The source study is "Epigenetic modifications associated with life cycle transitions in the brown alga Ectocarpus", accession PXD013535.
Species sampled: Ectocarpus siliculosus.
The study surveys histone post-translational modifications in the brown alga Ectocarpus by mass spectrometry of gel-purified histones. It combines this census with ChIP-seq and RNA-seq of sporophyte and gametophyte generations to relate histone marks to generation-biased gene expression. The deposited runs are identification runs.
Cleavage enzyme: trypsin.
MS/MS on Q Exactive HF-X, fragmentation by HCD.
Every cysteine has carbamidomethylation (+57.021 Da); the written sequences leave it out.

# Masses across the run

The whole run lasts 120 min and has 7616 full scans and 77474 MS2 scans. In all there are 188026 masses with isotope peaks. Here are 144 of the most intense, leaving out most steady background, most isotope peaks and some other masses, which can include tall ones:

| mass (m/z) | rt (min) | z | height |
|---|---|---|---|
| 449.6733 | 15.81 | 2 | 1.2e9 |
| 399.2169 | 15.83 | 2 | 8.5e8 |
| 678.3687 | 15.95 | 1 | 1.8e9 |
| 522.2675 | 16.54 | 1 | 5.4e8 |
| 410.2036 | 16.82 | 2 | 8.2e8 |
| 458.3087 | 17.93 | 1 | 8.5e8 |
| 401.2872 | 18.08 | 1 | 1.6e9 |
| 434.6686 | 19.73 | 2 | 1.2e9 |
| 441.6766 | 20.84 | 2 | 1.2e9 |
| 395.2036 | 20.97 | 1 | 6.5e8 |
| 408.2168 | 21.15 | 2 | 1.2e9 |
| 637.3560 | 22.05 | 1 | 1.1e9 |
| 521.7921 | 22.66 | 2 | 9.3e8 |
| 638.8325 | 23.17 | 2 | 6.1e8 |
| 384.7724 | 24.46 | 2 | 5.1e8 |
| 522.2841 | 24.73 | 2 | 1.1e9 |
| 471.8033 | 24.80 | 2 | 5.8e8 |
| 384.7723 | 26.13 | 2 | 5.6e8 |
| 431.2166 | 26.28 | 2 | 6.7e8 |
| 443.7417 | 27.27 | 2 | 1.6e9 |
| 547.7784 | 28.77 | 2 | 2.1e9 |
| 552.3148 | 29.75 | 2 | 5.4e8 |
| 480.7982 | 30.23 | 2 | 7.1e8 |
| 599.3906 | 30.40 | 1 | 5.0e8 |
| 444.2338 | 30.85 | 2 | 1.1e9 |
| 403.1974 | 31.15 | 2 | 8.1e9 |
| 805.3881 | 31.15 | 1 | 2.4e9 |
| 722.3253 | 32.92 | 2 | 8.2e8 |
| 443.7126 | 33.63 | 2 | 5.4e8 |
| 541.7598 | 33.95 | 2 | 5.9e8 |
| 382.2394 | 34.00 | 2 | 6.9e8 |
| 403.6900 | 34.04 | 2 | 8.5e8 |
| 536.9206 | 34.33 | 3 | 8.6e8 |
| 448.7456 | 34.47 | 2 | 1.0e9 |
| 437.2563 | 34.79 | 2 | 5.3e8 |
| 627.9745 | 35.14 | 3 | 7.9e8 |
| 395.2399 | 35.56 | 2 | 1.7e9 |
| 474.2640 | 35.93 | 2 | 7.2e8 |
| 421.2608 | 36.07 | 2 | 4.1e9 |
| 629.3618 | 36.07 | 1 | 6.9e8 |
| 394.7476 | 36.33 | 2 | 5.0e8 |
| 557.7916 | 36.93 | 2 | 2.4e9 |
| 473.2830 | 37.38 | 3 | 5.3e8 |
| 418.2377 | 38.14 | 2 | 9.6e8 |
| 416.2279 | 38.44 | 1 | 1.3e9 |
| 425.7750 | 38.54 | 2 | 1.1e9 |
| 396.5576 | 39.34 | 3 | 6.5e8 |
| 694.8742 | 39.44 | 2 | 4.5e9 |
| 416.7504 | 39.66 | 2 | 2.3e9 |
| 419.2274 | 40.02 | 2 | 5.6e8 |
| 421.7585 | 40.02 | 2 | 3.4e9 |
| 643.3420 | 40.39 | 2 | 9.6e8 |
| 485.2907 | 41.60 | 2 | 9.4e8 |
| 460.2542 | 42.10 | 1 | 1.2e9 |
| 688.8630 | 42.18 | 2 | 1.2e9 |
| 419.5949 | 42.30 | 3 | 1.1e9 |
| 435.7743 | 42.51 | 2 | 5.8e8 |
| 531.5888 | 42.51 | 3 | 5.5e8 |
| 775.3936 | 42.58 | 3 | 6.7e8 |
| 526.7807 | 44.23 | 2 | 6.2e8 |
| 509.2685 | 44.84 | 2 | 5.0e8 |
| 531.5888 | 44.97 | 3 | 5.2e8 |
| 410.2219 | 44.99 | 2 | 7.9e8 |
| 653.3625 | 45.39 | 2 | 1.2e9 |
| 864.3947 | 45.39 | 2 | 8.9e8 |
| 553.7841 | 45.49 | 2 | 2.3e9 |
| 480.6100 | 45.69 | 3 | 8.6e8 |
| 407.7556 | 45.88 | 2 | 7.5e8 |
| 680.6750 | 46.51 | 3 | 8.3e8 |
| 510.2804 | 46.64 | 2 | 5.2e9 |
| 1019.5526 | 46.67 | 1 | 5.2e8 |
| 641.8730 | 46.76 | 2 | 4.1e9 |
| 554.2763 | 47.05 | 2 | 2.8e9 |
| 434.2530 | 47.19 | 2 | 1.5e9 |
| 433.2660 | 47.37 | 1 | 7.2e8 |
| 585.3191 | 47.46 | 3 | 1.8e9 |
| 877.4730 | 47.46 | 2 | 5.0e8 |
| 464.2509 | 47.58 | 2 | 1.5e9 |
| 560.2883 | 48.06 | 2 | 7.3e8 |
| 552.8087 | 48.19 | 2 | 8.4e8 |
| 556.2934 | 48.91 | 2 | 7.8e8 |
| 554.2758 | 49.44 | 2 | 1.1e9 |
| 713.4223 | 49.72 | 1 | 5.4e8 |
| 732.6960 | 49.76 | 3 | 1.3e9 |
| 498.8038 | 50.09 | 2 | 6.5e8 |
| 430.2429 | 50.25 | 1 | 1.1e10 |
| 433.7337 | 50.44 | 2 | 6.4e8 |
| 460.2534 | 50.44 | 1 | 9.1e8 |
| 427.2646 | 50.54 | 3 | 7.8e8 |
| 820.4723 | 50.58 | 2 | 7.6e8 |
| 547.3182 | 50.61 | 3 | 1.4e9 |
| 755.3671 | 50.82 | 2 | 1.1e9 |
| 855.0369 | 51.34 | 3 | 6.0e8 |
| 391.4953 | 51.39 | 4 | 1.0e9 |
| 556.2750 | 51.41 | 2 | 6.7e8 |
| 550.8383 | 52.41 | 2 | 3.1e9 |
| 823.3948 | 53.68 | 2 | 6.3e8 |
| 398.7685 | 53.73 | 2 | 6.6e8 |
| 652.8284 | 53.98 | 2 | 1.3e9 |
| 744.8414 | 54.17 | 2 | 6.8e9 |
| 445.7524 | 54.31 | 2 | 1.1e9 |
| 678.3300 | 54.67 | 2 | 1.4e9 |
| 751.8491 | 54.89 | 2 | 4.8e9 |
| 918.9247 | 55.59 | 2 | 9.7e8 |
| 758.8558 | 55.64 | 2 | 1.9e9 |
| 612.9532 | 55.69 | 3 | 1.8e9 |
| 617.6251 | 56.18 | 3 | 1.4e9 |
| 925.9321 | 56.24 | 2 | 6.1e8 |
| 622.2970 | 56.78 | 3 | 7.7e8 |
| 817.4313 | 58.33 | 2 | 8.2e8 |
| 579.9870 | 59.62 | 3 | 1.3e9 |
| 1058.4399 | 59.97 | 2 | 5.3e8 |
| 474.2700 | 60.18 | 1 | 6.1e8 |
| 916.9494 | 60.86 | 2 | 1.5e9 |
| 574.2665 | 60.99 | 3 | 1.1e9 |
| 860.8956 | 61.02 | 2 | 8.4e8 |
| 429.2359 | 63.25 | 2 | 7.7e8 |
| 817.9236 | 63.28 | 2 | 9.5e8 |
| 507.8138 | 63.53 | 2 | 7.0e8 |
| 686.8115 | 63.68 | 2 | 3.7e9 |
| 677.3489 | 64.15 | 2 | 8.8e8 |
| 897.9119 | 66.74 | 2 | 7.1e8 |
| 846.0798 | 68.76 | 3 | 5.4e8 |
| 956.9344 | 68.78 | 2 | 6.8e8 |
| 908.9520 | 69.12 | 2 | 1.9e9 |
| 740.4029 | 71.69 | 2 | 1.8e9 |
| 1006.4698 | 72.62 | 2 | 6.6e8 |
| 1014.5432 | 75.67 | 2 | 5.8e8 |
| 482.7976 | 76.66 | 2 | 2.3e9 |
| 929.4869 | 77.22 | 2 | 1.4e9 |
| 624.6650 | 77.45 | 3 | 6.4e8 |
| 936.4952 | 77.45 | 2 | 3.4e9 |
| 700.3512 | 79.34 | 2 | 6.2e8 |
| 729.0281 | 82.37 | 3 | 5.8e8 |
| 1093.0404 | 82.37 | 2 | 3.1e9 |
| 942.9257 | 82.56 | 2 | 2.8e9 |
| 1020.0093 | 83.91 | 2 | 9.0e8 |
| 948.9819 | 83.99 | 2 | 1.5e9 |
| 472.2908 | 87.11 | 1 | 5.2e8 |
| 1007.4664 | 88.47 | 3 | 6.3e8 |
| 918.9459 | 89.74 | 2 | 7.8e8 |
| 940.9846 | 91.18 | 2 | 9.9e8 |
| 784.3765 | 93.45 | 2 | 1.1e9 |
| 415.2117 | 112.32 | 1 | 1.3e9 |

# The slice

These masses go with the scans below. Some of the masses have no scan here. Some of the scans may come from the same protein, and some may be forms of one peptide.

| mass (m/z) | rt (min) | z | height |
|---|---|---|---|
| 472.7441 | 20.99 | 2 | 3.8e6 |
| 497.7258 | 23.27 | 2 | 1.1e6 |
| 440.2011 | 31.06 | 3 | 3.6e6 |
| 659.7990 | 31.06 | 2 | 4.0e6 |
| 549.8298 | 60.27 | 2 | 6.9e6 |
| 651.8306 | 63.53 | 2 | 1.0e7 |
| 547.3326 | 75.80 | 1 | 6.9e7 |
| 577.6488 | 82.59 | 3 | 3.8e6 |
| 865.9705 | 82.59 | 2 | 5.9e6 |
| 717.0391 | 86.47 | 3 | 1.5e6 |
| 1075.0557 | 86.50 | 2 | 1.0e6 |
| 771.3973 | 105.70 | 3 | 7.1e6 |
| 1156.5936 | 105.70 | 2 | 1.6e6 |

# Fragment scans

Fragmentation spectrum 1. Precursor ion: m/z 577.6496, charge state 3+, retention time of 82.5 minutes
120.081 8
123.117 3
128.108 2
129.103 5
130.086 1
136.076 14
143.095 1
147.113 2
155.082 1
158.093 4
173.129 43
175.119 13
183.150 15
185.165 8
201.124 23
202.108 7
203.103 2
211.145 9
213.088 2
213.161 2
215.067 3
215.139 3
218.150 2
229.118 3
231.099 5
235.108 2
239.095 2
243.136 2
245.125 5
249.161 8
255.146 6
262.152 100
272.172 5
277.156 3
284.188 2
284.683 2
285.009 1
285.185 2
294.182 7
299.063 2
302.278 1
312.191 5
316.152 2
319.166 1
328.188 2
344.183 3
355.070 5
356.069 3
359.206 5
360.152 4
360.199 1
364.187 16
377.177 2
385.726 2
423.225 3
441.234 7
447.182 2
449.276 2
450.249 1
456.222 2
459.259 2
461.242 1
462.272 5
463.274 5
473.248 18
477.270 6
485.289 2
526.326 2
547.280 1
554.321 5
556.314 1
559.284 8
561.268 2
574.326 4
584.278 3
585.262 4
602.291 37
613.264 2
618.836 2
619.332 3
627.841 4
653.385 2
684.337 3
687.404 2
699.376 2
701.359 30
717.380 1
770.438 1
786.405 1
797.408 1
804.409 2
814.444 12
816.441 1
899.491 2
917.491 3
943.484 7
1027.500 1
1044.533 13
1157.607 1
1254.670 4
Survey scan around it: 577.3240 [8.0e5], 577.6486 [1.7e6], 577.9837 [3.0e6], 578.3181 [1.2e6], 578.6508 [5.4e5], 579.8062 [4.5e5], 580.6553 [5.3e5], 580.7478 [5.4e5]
Peak assignments:
136.076 imm Y
158.093 y1-NH3
173.129 a2
175.119 y1
183.150 int. IP-CO
185.165 int. LV-CO
201.124 b2
203.103 int. TE-CO
211.145 int. IP
213.088 int. TE-H2O
213.161 int. LV
215.139 int. IT
229.118 int. VE
231.099 int. TE
243.136 int. EL
249.161 int. YI-CO
255.146 y2-NH3
272.172 y2
277.156 int. YI
294.182 int. PIT-H2O
312.191 int. PIT
344.183 int. ITE
359.206 y3
364.187 b3
441.234 int. PITE
449.276 a4
456.222 y4-NH3
459.259 b4-H2O
473.248 y4
477.270 b4
554.321 int. PITEL
556.314 b5-H2O
574.326 b5
584.278 y5-H2O
585.262 y5-NH3
602.291 y5
618.836 y11-H2O^2+
619.332 y11-NH3^2+
627.841 y11^2+
653.385 int. PITELV
684.337 y6-NH3
687.404 b6
701.359 y6
770.438 b7-H2O
797.408 y7-NH3
814.444 y7
899.491 b8-H2O
917.491 b8
943.484 y8
1027.500 y9-NH3
1044.533 y9
1157.607 y10
1254.670 y11
Proposed sequence: TVYIPITELVENSPR
How sure: 0.99

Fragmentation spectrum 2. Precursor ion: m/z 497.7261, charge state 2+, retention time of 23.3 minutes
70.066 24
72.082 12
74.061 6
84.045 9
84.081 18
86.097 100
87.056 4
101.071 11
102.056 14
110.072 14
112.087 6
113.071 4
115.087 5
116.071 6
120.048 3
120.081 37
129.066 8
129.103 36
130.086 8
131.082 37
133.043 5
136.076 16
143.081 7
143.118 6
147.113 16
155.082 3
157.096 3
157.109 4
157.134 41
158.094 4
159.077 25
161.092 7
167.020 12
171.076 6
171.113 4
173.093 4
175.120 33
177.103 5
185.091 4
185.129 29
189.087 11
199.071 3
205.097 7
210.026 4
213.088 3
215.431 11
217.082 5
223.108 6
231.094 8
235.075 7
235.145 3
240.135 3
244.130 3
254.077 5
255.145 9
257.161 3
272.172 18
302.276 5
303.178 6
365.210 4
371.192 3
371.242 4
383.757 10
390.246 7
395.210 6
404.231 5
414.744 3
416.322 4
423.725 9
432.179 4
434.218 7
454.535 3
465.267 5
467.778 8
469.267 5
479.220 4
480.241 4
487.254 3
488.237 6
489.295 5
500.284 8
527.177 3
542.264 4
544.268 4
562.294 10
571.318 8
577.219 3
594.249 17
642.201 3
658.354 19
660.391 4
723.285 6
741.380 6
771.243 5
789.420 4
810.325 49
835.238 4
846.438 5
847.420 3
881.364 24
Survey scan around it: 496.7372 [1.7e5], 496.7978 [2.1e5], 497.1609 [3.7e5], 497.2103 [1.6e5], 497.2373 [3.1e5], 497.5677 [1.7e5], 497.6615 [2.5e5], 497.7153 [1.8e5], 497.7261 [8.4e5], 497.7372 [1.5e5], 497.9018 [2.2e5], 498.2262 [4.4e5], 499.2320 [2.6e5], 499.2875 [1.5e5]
Peak assignments:
84.045 imm E-H2O
86.097 imm L/I
101.071 imm Q
102.056 imm E
112.087 imm R-NH3
133.043 imm C(cam)
157.109 y1-H2O
157.134 a2
158.094 y1-NH3
175.120 y1
185.129 b2
303.178 y2
432.179 y7-H2O^2+
434.218 y3
577.219 y4-NH3
594.249 y4
810.325 y6
881.364 y7
Proposed sequence: IASECMQR
How sure: 0.99

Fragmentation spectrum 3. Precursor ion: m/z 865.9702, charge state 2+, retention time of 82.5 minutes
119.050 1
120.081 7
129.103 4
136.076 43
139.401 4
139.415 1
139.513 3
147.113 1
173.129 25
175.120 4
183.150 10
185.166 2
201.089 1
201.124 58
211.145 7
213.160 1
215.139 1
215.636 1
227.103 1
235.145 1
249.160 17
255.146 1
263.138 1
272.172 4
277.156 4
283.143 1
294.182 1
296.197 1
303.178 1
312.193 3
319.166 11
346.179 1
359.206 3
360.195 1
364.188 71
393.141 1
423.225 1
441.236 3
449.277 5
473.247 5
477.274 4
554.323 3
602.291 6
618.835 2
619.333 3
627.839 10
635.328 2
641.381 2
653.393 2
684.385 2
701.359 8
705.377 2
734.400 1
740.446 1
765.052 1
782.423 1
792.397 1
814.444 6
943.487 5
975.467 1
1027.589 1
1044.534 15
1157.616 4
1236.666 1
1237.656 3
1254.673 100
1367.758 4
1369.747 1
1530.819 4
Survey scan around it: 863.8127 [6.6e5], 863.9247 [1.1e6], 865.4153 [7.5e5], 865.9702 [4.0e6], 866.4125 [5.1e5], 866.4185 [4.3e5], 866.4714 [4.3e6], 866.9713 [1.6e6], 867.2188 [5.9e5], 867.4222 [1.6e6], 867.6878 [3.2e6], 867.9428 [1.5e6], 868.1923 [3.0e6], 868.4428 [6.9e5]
The same neutral mass as scan 1, in a different charge state and at about the same time. The peaks in common include that scan's y5, y6, y7, y8, y9, y10, y11 and y11^2+.
Peak assignments:
136.076 imm Y
173.129 a2
175.120 y1
183.150 int. IP-CO
185.166 int. LV-CO
201.124 b2
211.145 int. IP
213.160 int. LV
215.139 int. IT
235.145 int. VY-CO
249.160 int. YI-CO
255.146 y2-NH3
263.138 int. VY
272.172 y2
277.156 int. YI
294.182 int. PIT-H2O
312.193 int. PIT
346.179 b3-H2O
359.206 y3
364.188 b3
441.236 int. PITE
449.277 a4
473.247 y4
477.274 b4
554.323 int. PITEL
602.291 y5
618.835 y11-H2O^2+
619.333 y11-NH3^2+
627.839 y11^2+
653.393 int. PITELV
684.385 y12^2+
701.359 y6
814.444 y7
943.487 y8
1044.534 y9
1157.616 y10
1236.666 y11-H2O
1237.656 y11-NH3
1254.673 y11
1367.758 y12
1530.819 y13
Proposed sequence: TVYIPITELVENSPR
How sure: 0.99

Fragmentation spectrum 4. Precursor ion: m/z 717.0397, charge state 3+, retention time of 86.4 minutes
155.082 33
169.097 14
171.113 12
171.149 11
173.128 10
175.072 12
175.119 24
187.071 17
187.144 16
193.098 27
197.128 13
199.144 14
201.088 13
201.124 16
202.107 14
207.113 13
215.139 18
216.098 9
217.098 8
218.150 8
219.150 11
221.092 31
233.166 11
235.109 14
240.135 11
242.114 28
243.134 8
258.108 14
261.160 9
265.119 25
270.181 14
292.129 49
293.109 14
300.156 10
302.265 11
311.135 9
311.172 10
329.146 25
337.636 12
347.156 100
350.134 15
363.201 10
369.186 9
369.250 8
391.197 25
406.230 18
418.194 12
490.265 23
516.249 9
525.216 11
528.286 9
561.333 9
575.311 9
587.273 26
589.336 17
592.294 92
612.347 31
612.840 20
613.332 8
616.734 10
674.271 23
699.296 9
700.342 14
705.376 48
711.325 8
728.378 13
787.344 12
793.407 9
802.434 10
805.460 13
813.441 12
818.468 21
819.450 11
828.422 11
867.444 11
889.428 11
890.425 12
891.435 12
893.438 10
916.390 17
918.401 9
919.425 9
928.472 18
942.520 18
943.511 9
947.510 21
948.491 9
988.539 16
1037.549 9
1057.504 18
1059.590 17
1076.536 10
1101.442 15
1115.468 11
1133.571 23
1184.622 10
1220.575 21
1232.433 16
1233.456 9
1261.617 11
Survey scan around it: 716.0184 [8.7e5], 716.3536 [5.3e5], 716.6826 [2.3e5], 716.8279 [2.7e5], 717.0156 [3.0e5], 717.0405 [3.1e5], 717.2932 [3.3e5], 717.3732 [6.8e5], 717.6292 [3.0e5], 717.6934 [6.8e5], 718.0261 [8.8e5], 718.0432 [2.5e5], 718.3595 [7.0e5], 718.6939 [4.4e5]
Peak assignments:
193.098 a2
201.124 y2-NH3
218.150 y2
221.092 b2
258.108 int. AEG
270.181 int. AVV
292.129 b3
300.156 int. VAE
329.146 int. AEGA
363.201 a4
369.250 int. AVVV
391.197 b4
406.230 y4
490.265 b5
589.336 b6
592.294 y6
705.376 y7
818.468 y8
947.510 y9
1037.549 y21-H2O^2+
1076.536 y10
1133.571 y11
1261.617 y13
Proposed sequence: GYAVVVVAEGAGEELLGESTAK
How sure: 0.99

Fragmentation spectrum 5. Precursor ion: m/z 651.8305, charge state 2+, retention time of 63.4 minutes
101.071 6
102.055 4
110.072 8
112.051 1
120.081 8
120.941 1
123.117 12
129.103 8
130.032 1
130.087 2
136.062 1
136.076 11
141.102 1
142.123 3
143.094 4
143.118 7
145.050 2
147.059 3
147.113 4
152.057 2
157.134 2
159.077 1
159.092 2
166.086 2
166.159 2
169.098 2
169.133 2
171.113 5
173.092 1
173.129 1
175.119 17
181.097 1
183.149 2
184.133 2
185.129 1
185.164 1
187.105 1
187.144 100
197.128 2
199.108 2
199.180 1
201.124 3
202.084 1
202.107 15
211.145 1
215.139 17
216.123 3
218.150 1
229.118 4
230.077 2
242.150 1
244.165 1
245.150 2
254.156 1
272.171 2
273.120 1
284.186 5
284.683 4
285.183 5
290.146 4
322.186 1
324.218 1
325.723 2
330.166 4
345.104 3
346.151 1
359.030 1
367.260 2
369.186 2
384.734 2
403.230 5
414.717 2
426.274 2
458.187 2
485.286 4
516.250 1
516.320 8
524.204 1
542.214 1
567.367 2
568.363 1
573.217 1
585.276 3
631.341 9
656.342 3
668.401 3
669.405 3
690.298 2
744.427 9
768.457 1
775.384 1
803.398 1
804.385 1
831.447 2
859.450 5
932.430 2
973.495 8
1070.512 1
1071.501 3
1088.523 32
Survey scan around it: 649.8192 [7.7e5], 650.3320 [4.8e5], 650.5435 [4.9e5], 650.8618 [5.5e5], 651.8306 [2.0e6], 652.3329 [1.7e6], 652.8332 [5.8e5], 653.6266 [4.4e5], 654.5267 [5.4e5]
Peak assignments:
175.119 y1
187.144 a2
197.128 b2-H2O
201.124 int. ID-CO
202.084 int. DN-CO
215.139 b2
229.118 int. ID
230.077 int. DN
273.120 y2-NH3
290.146 y2
330.166 b3
345.104 int. DND
403.230 y3
458.187 int. IDND
542.214 b5-NH3
631.341 y5
744.427 y6
859.450 y7
973.495 y8
1070.512 y9-H2O
1071.501 y9-NH3
1088.523 y9
Proposed sequence: TIDNDLDIIDR
How sure: 0.99

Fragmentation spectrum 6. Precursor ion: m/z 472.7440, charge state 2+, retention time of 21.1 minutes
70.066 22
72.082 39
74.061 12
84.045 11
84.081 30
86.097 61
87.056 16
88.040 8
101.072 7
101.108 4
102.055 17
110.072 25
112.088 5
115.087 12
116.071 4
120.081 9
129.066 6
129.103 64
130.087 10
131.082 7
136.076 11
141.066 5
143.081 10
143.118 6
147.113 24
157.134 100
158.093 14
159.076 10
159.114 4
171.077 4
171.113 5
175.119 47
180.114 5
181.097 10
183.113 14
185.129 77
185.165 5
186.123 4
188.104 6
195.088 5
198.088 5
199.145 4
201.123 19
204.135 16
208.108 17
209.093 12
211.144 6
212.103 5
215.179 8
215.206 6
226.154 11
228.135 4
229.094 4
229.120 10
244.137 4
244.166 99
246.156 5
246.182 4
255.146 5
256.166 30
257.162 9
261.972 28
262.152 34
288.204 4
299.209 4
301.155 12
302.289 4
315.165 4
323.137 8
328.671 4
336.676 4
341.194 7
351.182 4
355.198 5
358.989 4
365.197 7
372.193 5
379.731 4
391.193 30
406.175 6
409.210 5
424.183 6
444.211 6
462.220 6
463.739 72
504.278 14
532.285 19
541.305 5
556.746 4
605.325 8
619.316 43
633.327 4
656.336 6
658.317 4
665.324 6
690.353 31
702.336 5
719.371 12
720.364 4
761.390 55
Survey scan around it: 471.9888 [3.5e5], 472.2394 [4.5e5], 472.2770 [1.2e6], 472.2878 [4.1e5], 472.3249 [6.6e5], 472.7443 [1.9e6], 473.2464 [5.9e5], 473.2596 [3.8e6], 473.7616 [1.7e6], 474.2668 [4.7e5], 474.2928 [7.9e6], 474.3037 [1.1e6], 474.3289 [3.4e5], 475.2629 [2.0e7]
Peak assignments:
70.066 imm P
74.061 imm T
84.045 imm E-H2O
86.097 imm L/I
87.056 imm N
101.072 a1
102.055 imm E
112.088 imm R-NH3
158.093 y1-NH3
175.119 y1
208.108 b2-H2O
209.093 b2-NH3
262.152 y2
323.137 b3-NH3
351.182 y6-H2O^2+
391.193 y3
424.183 b4-NH3
463.739 precursor-H2O^2+
504.278 y4
605.325 y5
665.324 b6-H2O
702.336 y6-NH3
719.371 y6
Proposed sequence: QPNTIESR
How sure: 0.99

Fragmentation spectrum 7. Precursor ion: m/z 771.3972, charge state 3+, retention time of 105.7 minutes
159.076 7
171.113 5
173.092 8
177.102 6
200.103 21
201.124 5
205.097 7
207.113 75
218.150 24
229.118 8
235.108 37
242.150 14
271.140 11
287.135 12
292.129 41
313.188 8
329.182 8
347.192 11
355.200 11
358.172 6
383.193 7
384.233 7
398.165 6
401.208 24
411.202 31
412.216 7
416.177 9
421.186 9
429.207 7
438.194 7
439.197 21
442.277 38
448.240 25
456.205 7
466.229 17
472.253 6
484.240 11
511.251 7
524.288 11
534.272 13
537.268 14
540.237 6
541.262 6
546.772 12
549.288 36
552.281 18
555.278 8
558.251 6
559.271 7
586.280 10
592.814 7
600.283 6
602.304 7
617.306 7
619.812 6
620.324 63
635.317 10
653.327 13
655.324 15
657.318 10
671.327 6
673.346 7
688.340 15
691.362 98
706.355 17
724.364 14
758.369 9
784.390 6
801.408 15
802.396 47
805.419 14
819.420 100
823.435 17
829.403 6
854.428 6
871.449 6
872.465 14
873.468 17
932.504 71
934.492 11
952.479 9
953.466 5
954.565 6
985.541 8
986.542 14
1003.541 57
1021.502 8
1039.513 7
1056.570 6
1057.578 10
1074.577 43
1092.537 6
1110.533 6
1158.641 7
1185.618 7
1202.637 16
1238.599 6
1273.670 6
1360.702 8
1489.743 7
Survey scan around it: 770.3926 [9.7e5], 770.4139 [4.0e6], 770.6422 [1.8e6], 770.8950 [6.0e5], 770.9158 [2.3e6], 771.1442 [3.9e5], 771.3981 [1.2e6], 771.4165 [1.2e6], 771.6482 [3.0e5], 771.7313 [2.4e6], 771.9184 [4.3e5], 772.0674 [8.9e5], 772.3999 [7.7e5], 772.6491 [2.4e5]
Peak assignments:
159.076 int. SA
171.113 int. AV
173.092 int. TA
177.102 int. FG-CO
200.103 int. AQ
201.124 y2-NH3
205.097 int. FG
207.113 a2
218.150 y2
229.118 int. VE
235.108 b2
242.150 int. IQ
271.140 int. AQA
287.135 int. SAQ
292.129 b3
313.188 int. AIQ
329.182 y3-H2O
347.192 y3
358.172 int. SAQA
401.208 y8-H2O^2+
411.202 a4
416.177 int. ESAQ
421.186 b4-H2O
439.197 b4
448.240 y4
524.288 a5
534.272 b5-H2O
549.288 y5
552.281 b5
592.814 y12-H2O^2+
620.324 y6
635.317 b6-H2O
653.327 b6
673.346 y7-H2O
691.362 y7
706.355 b7-H2O
724.364 b7
801.408 y8-H2O
802.396 y8-NH3
805.419 b8-H2O
819.420 y8
823.435 b8
932.504 y9
952.479 b9
1003.541 y10
1021.502 b10-H2O
1039.513 b10
1056.570 y11-H2O
1074.577 y11
1092.537 b11-H2O
1185.618 y12-NH3
1202.637 y12
1238.599 b12
1273.670 y13
1360.702 y14
1489.743 y15
Proposed sequence: SFGFLTAVESAQAAIQAATTEAK
How sure: 0.99

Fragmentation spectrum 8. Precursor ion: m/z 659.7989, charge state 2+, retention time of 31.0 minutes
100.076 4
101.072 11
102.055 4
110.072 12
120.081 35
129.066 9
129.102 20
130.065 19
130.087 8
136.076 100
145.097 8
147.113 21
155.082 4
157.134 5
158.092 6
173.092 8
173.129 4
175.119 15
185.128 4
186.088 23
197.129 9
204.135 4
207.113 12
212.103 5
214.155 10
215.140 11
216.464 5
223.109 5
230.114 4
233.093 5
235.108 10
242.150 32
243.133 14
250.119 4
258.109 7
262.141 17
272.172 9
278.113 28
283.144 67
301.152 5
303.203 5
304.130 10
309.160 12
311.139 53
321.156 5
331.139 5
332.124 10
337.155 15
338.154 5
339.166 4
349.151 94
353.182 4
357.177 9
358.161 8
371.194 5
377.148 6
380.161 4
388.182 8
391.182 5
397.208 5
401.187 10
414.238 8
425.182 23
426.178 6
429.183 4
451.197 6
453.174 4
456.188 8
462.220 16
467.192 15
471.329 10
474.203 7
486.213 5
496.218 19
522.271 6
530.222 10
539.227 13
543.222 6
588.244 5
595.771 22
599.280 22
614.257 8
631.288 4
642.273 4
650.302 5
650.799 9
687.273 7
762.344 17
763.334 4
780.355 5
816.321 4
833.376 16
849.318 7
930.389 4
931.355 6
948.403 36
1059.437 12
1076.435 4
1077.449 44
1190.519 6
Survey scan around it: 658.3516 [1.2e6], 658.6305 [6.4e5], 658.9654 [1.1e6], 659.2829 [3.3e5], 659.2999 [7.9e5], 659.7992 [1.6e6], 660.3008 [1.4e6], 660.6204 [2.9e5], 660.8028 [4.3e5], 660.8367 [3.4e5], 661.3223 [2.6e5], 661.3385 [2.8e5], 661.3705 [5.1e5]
Peak assignments:
101.072 a2
102.055 imm E
110.072 imm H
129.066 b2
129.102 y1-H2O
130.087 y1-NH3
136.076 imm Y
147.113 y1
214.155 a3
242.150 b3
262.141 y2
353.182 b4-H2O
358.161 int. IED
371.194 b4
391.182 y3
453.174 int. HAED
462.220 y4
486.213 b5
530.222 y9-H2O^2+
539.227 y9^2+
595.771 y10^2+
599.280 y5
631.288 y11^2+
650.799 precursor-H2O^2+
762.344 y6
833.376 y7
930.389 y8-H2O
948.403 y8
1059.437 y9-H2O
1077.449 y9
1190.519 y10
Proposed sequence: GAIEDAYHAEDK
How sure: 0.99

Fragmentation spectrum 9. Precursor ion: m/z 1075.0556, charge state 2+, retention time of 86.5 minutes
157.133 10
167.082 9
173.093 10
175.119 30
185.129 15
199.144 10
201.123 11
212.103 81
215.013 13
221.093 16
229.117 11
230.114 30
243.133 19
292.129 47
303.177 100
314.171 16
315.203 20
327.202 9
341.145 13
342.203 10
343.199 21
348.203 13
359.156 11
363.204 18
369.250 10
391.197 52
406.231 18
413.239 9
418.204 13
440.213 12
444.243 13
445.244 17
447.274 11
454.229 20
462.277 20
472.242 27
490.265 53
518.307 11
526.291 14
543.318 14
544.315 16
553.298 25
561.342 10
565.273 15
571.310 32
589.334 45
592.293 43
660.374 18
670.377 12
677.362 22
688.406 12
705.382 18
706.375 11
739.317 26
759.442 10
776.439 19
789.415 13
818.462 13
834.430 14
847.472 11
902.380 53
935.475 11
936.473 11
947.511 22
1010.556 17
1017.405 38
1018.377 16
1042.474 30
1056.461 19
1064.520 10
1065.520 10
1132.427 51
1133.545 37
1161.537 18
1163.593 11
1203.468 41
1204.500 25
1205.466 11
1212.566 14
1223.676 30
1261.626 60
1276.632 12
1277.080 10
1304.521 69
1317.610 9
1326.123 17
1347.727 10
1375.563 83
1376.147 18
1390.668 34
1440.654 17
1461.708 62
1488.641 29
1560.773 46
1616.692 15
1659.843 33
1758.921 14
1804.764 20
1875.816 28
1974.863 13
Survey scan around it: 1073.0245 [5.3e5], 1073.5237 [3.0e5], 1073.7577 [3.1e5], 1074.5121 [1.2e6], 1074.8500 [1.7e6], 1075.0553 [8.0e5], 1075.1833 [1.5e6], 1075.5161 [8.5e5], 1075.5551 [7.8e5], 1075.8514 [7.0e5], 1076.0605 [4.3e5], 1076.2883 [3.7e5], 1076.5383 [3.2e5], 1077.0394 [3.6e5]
The same neutral mass as scan 4, in a different charge state and at about the same time. Recurring here: that scan's b5, b6, y4, y6, y7, y8, y9 and y13.
Peak assignments:
201.123 y2-NH3
221.093 b2
292.129 b3
363.204 a4
369.250 int. AVVV
391.197 b4
406.231 y4
413.239 int. ELLG
490.265 b5
561.342 a6
589.334 b6
592.293 y6
688.406 b7
705.382 y7
759.442 b8
818.462 y8
947.511 y9
1261.626 y13
1390.668 y14
1461.708 y15
1560.773 y16
1659.843 y17
1758.921 y18
Proposed sequence: GYAVVVVAEGAGEELLGESTAK
How sure: 0.99

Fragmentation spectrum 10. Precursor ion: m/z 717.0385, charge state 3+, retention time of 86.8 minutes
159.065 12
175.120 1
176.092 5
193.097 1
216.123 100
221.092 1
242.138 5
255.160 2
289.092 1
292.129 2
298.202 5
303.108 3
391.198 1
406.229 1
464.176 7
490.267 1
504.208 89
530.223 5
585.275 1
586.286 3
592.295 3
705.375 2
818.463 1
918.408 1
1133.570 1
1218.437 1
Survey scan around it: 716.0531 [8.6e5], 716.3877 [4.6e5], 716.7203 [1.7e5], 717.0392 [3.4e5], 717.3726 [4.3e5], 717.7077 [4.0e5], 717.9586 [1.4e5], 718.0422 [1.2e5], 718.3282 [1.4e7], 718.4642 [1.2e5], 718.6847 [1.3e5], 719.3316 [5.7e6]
Same neutral mass as scan 9, at another charge and at about the same time. The peaks in common include scan 9's b2, b3, b4, b5, y4, y6, y7 and y8.
Peak assignments:
193.097 a2
221.092 b2
292.129 b3
391.198 b4
406.229 y4
490.267 b5
592.295 y6
705.375 y7
818.463 y8
1133.570 y11
Proposed sequence: GYAVVVVAEGAGEELLGESTAK
How sure: 0.90

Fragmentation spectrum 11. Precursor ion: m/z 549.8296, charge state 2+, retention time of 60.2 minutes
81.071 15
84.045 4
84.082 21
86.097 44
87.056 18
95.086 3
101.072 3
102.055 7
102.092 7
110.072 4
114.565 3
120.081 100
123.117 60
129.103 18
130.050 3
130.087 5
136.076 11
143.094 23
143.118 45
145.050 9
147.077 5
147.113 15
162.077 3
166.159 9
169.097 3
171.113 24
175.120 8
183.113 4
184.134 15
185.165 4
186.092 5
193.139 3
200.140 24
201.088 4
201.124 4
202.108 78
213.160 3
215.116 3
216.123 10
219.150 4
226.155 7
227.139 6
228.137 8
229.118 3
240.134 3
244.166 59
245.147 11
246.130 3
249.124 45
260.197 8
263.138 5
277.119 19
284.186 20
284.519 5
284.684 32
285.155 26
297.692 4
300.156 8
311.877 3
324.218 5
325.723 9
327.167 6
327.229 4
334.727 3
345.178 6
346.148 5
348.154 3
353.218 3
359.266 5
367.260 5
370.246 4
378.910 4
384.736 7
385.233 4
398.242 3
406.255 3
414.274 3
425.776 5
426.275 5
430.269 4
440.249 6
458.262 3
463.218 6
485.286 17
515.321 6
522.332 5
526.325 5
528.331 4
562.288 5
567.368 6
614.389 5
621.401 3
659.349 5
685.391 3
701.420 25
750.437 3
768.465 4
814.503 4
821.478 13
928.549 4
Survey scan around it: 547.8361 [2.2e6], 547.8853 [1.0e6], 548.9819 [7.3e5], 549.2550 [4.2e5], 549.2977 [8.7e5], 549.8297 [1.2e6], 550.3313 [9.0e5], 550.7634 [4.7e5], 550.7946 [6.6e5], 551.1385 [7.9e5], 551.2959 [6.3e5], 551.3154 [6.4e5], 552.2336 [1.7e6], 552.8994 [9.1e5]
Peak assignments:
84.082 imm K-NH3
86.097 imm L/I
87.056 imm N
129.103 y1-H2O
130.087 y1-NH3
143.118 a2
147.113 y1
171.113 b2
226.155 y2-H2O
227.139 y2-NH3
244.166 y2
285.155 b3
345.178 int. SVTG
370.246 a4
398.242 b4
414.274 y4
515.321 y5
614.389 y6
685.391 b7
701.420 y7
814.503 y8
928.549 y9
Proposed sequence: GLNISVTGIPK
How sure: 0.99

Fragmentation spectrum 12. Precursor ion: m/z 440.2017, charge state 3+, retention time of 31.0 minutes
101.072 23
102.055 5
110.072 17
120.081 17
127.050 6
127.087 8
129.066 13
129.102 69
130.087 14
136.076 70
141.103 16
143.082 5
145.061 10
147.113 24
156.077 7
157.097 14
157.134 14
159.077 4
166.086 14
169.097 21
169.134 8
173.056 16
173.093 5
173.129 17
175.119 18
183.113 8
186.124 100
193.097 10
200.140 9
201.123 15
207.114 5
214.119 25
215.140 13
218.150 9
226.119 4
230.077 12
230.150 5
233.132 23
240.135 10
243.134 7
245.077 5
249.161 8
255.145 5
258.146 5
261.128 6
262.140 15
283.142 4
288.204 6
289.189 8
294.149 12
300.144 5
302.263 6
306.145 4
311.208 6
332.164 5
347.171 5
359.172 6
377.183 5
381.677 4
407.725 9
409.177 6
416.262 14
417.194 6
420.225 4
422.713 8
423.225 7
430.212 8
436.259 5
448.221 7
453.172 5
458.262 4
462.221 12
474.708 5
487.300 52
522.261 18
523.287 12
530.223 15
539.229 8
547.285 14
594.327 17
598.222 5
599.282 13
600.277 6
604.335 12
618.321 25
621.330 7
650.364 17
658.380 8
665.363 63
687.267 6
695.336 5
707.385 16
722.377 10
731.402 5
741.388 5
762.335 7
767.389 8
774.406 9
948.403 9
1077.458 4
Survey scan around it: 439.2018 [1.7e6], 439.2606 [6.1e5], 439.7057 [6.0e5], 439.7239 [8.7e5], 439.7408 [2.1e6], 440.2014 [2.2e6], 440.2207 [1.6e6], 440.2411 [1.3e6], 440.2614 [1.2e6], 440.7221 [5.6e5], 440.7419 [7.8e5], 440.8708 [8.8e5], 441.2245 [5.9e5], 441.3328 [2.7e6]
The same neutral mass as scan 8, at another charge and at about the same time. Recurring here: scan 8's y1, y2, y4, y5, y6, y8, y9 and y9^2+.
Peak assignments:
101.072 a2
102.055 imm E
110.072 imm H
129.066 b2
129.102 y1-H2O
130.087 y1-NH3
136.076 imm Y
147.113 y1
262.140 y2
300.144 y5^2+
381.677 y6^2+
417.194 y7^2+
453.172 int. HAED
462.221 y4
474.708 y8^2+
530.223 y9-H2O^2+
539.229 y9^2+
599.282 y5
762.335 y6
948.403 y8
1077.458 y9
Proposed sequence: GAIEDAYHAEDK
How sure: 0.99
Probable second peptide in the scan: DGGYAQIR/2 at m/z 440.22, with b2 173.056, y1 175.119, b3 230.077, y2 288.204, y3 416.262, y4 487.300, y5 650.364, y6 707.385

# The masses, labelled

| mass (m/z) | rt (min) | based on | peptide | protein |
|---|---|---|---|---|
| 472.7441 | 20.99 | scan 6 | QPNTIESR | Pyrophosphate-dependent phosphofructose kinase (D7FRM0) |
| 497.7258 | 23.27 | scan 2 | IASECMQR | Pyrophosphate-dependent phosphofructose kinase (D7FRM0) |
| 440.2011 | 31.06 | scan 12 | GAIEDAYHAEDK | Pyrophosphate-dependent phosphofructose kinase (D7FRM0) |
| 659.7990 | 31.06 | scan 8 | GAIEDAYHAEDK | Pyrophosphate-dependent phosphofructose kinase (D7FRM0) |
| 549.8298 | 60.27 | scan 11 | GLNISVTGIPK | Pyrophosphate-dependent phosphofructose kinase (D7FRM0) |
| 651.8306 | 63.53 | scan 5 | TIDNDLDIIDR | Pyrophosphate-dependent phosphofructose kinase (D7FRM0) |
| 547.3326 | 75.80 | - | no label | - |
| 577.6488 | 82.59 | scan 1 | TVYIPITELVENSPR | Pyrophosphate-dependent phosphofructose kinase (D7FRM0) |
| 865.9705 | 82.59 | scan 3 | TVYIPITELVENSPR | Pyrophosphate-dependent phosphofructose kinase (D7FRM0) |
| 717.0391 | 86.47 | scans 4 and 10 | GYAVVVVAEGAGEELLGESTAK | Pyrophosphate-dependent phosphofructose kinase (D7FRM0) |
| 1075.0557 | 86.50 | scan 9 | GYAVVVVAEGAGEELLGESTAK | Pyrophosphate-dependent phosphofructose kinase (D7FRM0) |
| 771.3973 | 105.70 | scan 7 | SFGFLTAVESAQAAIQAATTEAK | Pyrophosphate-dependent phosphofructose kinase (D7FRM0) |
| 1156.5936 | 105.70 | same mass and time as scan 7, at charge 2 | SFGFLTAVESAQAAIQAATTEAK | Pyrophosphate-dependent phosphofructose kinase (D7FRM0) |

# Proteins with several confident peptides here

- Scans 1, 2, 3, 4, 5, 6, 7, 8, 9, 10, 11 and 12: 8 peptides of Pyrophosphate-dependent phosphofructose kinase (Esi_0216_0030, D7FRM0). These scans cover residues 231-283, 344-365, 382-393, 446-460 and 478-485 of its 488 residues.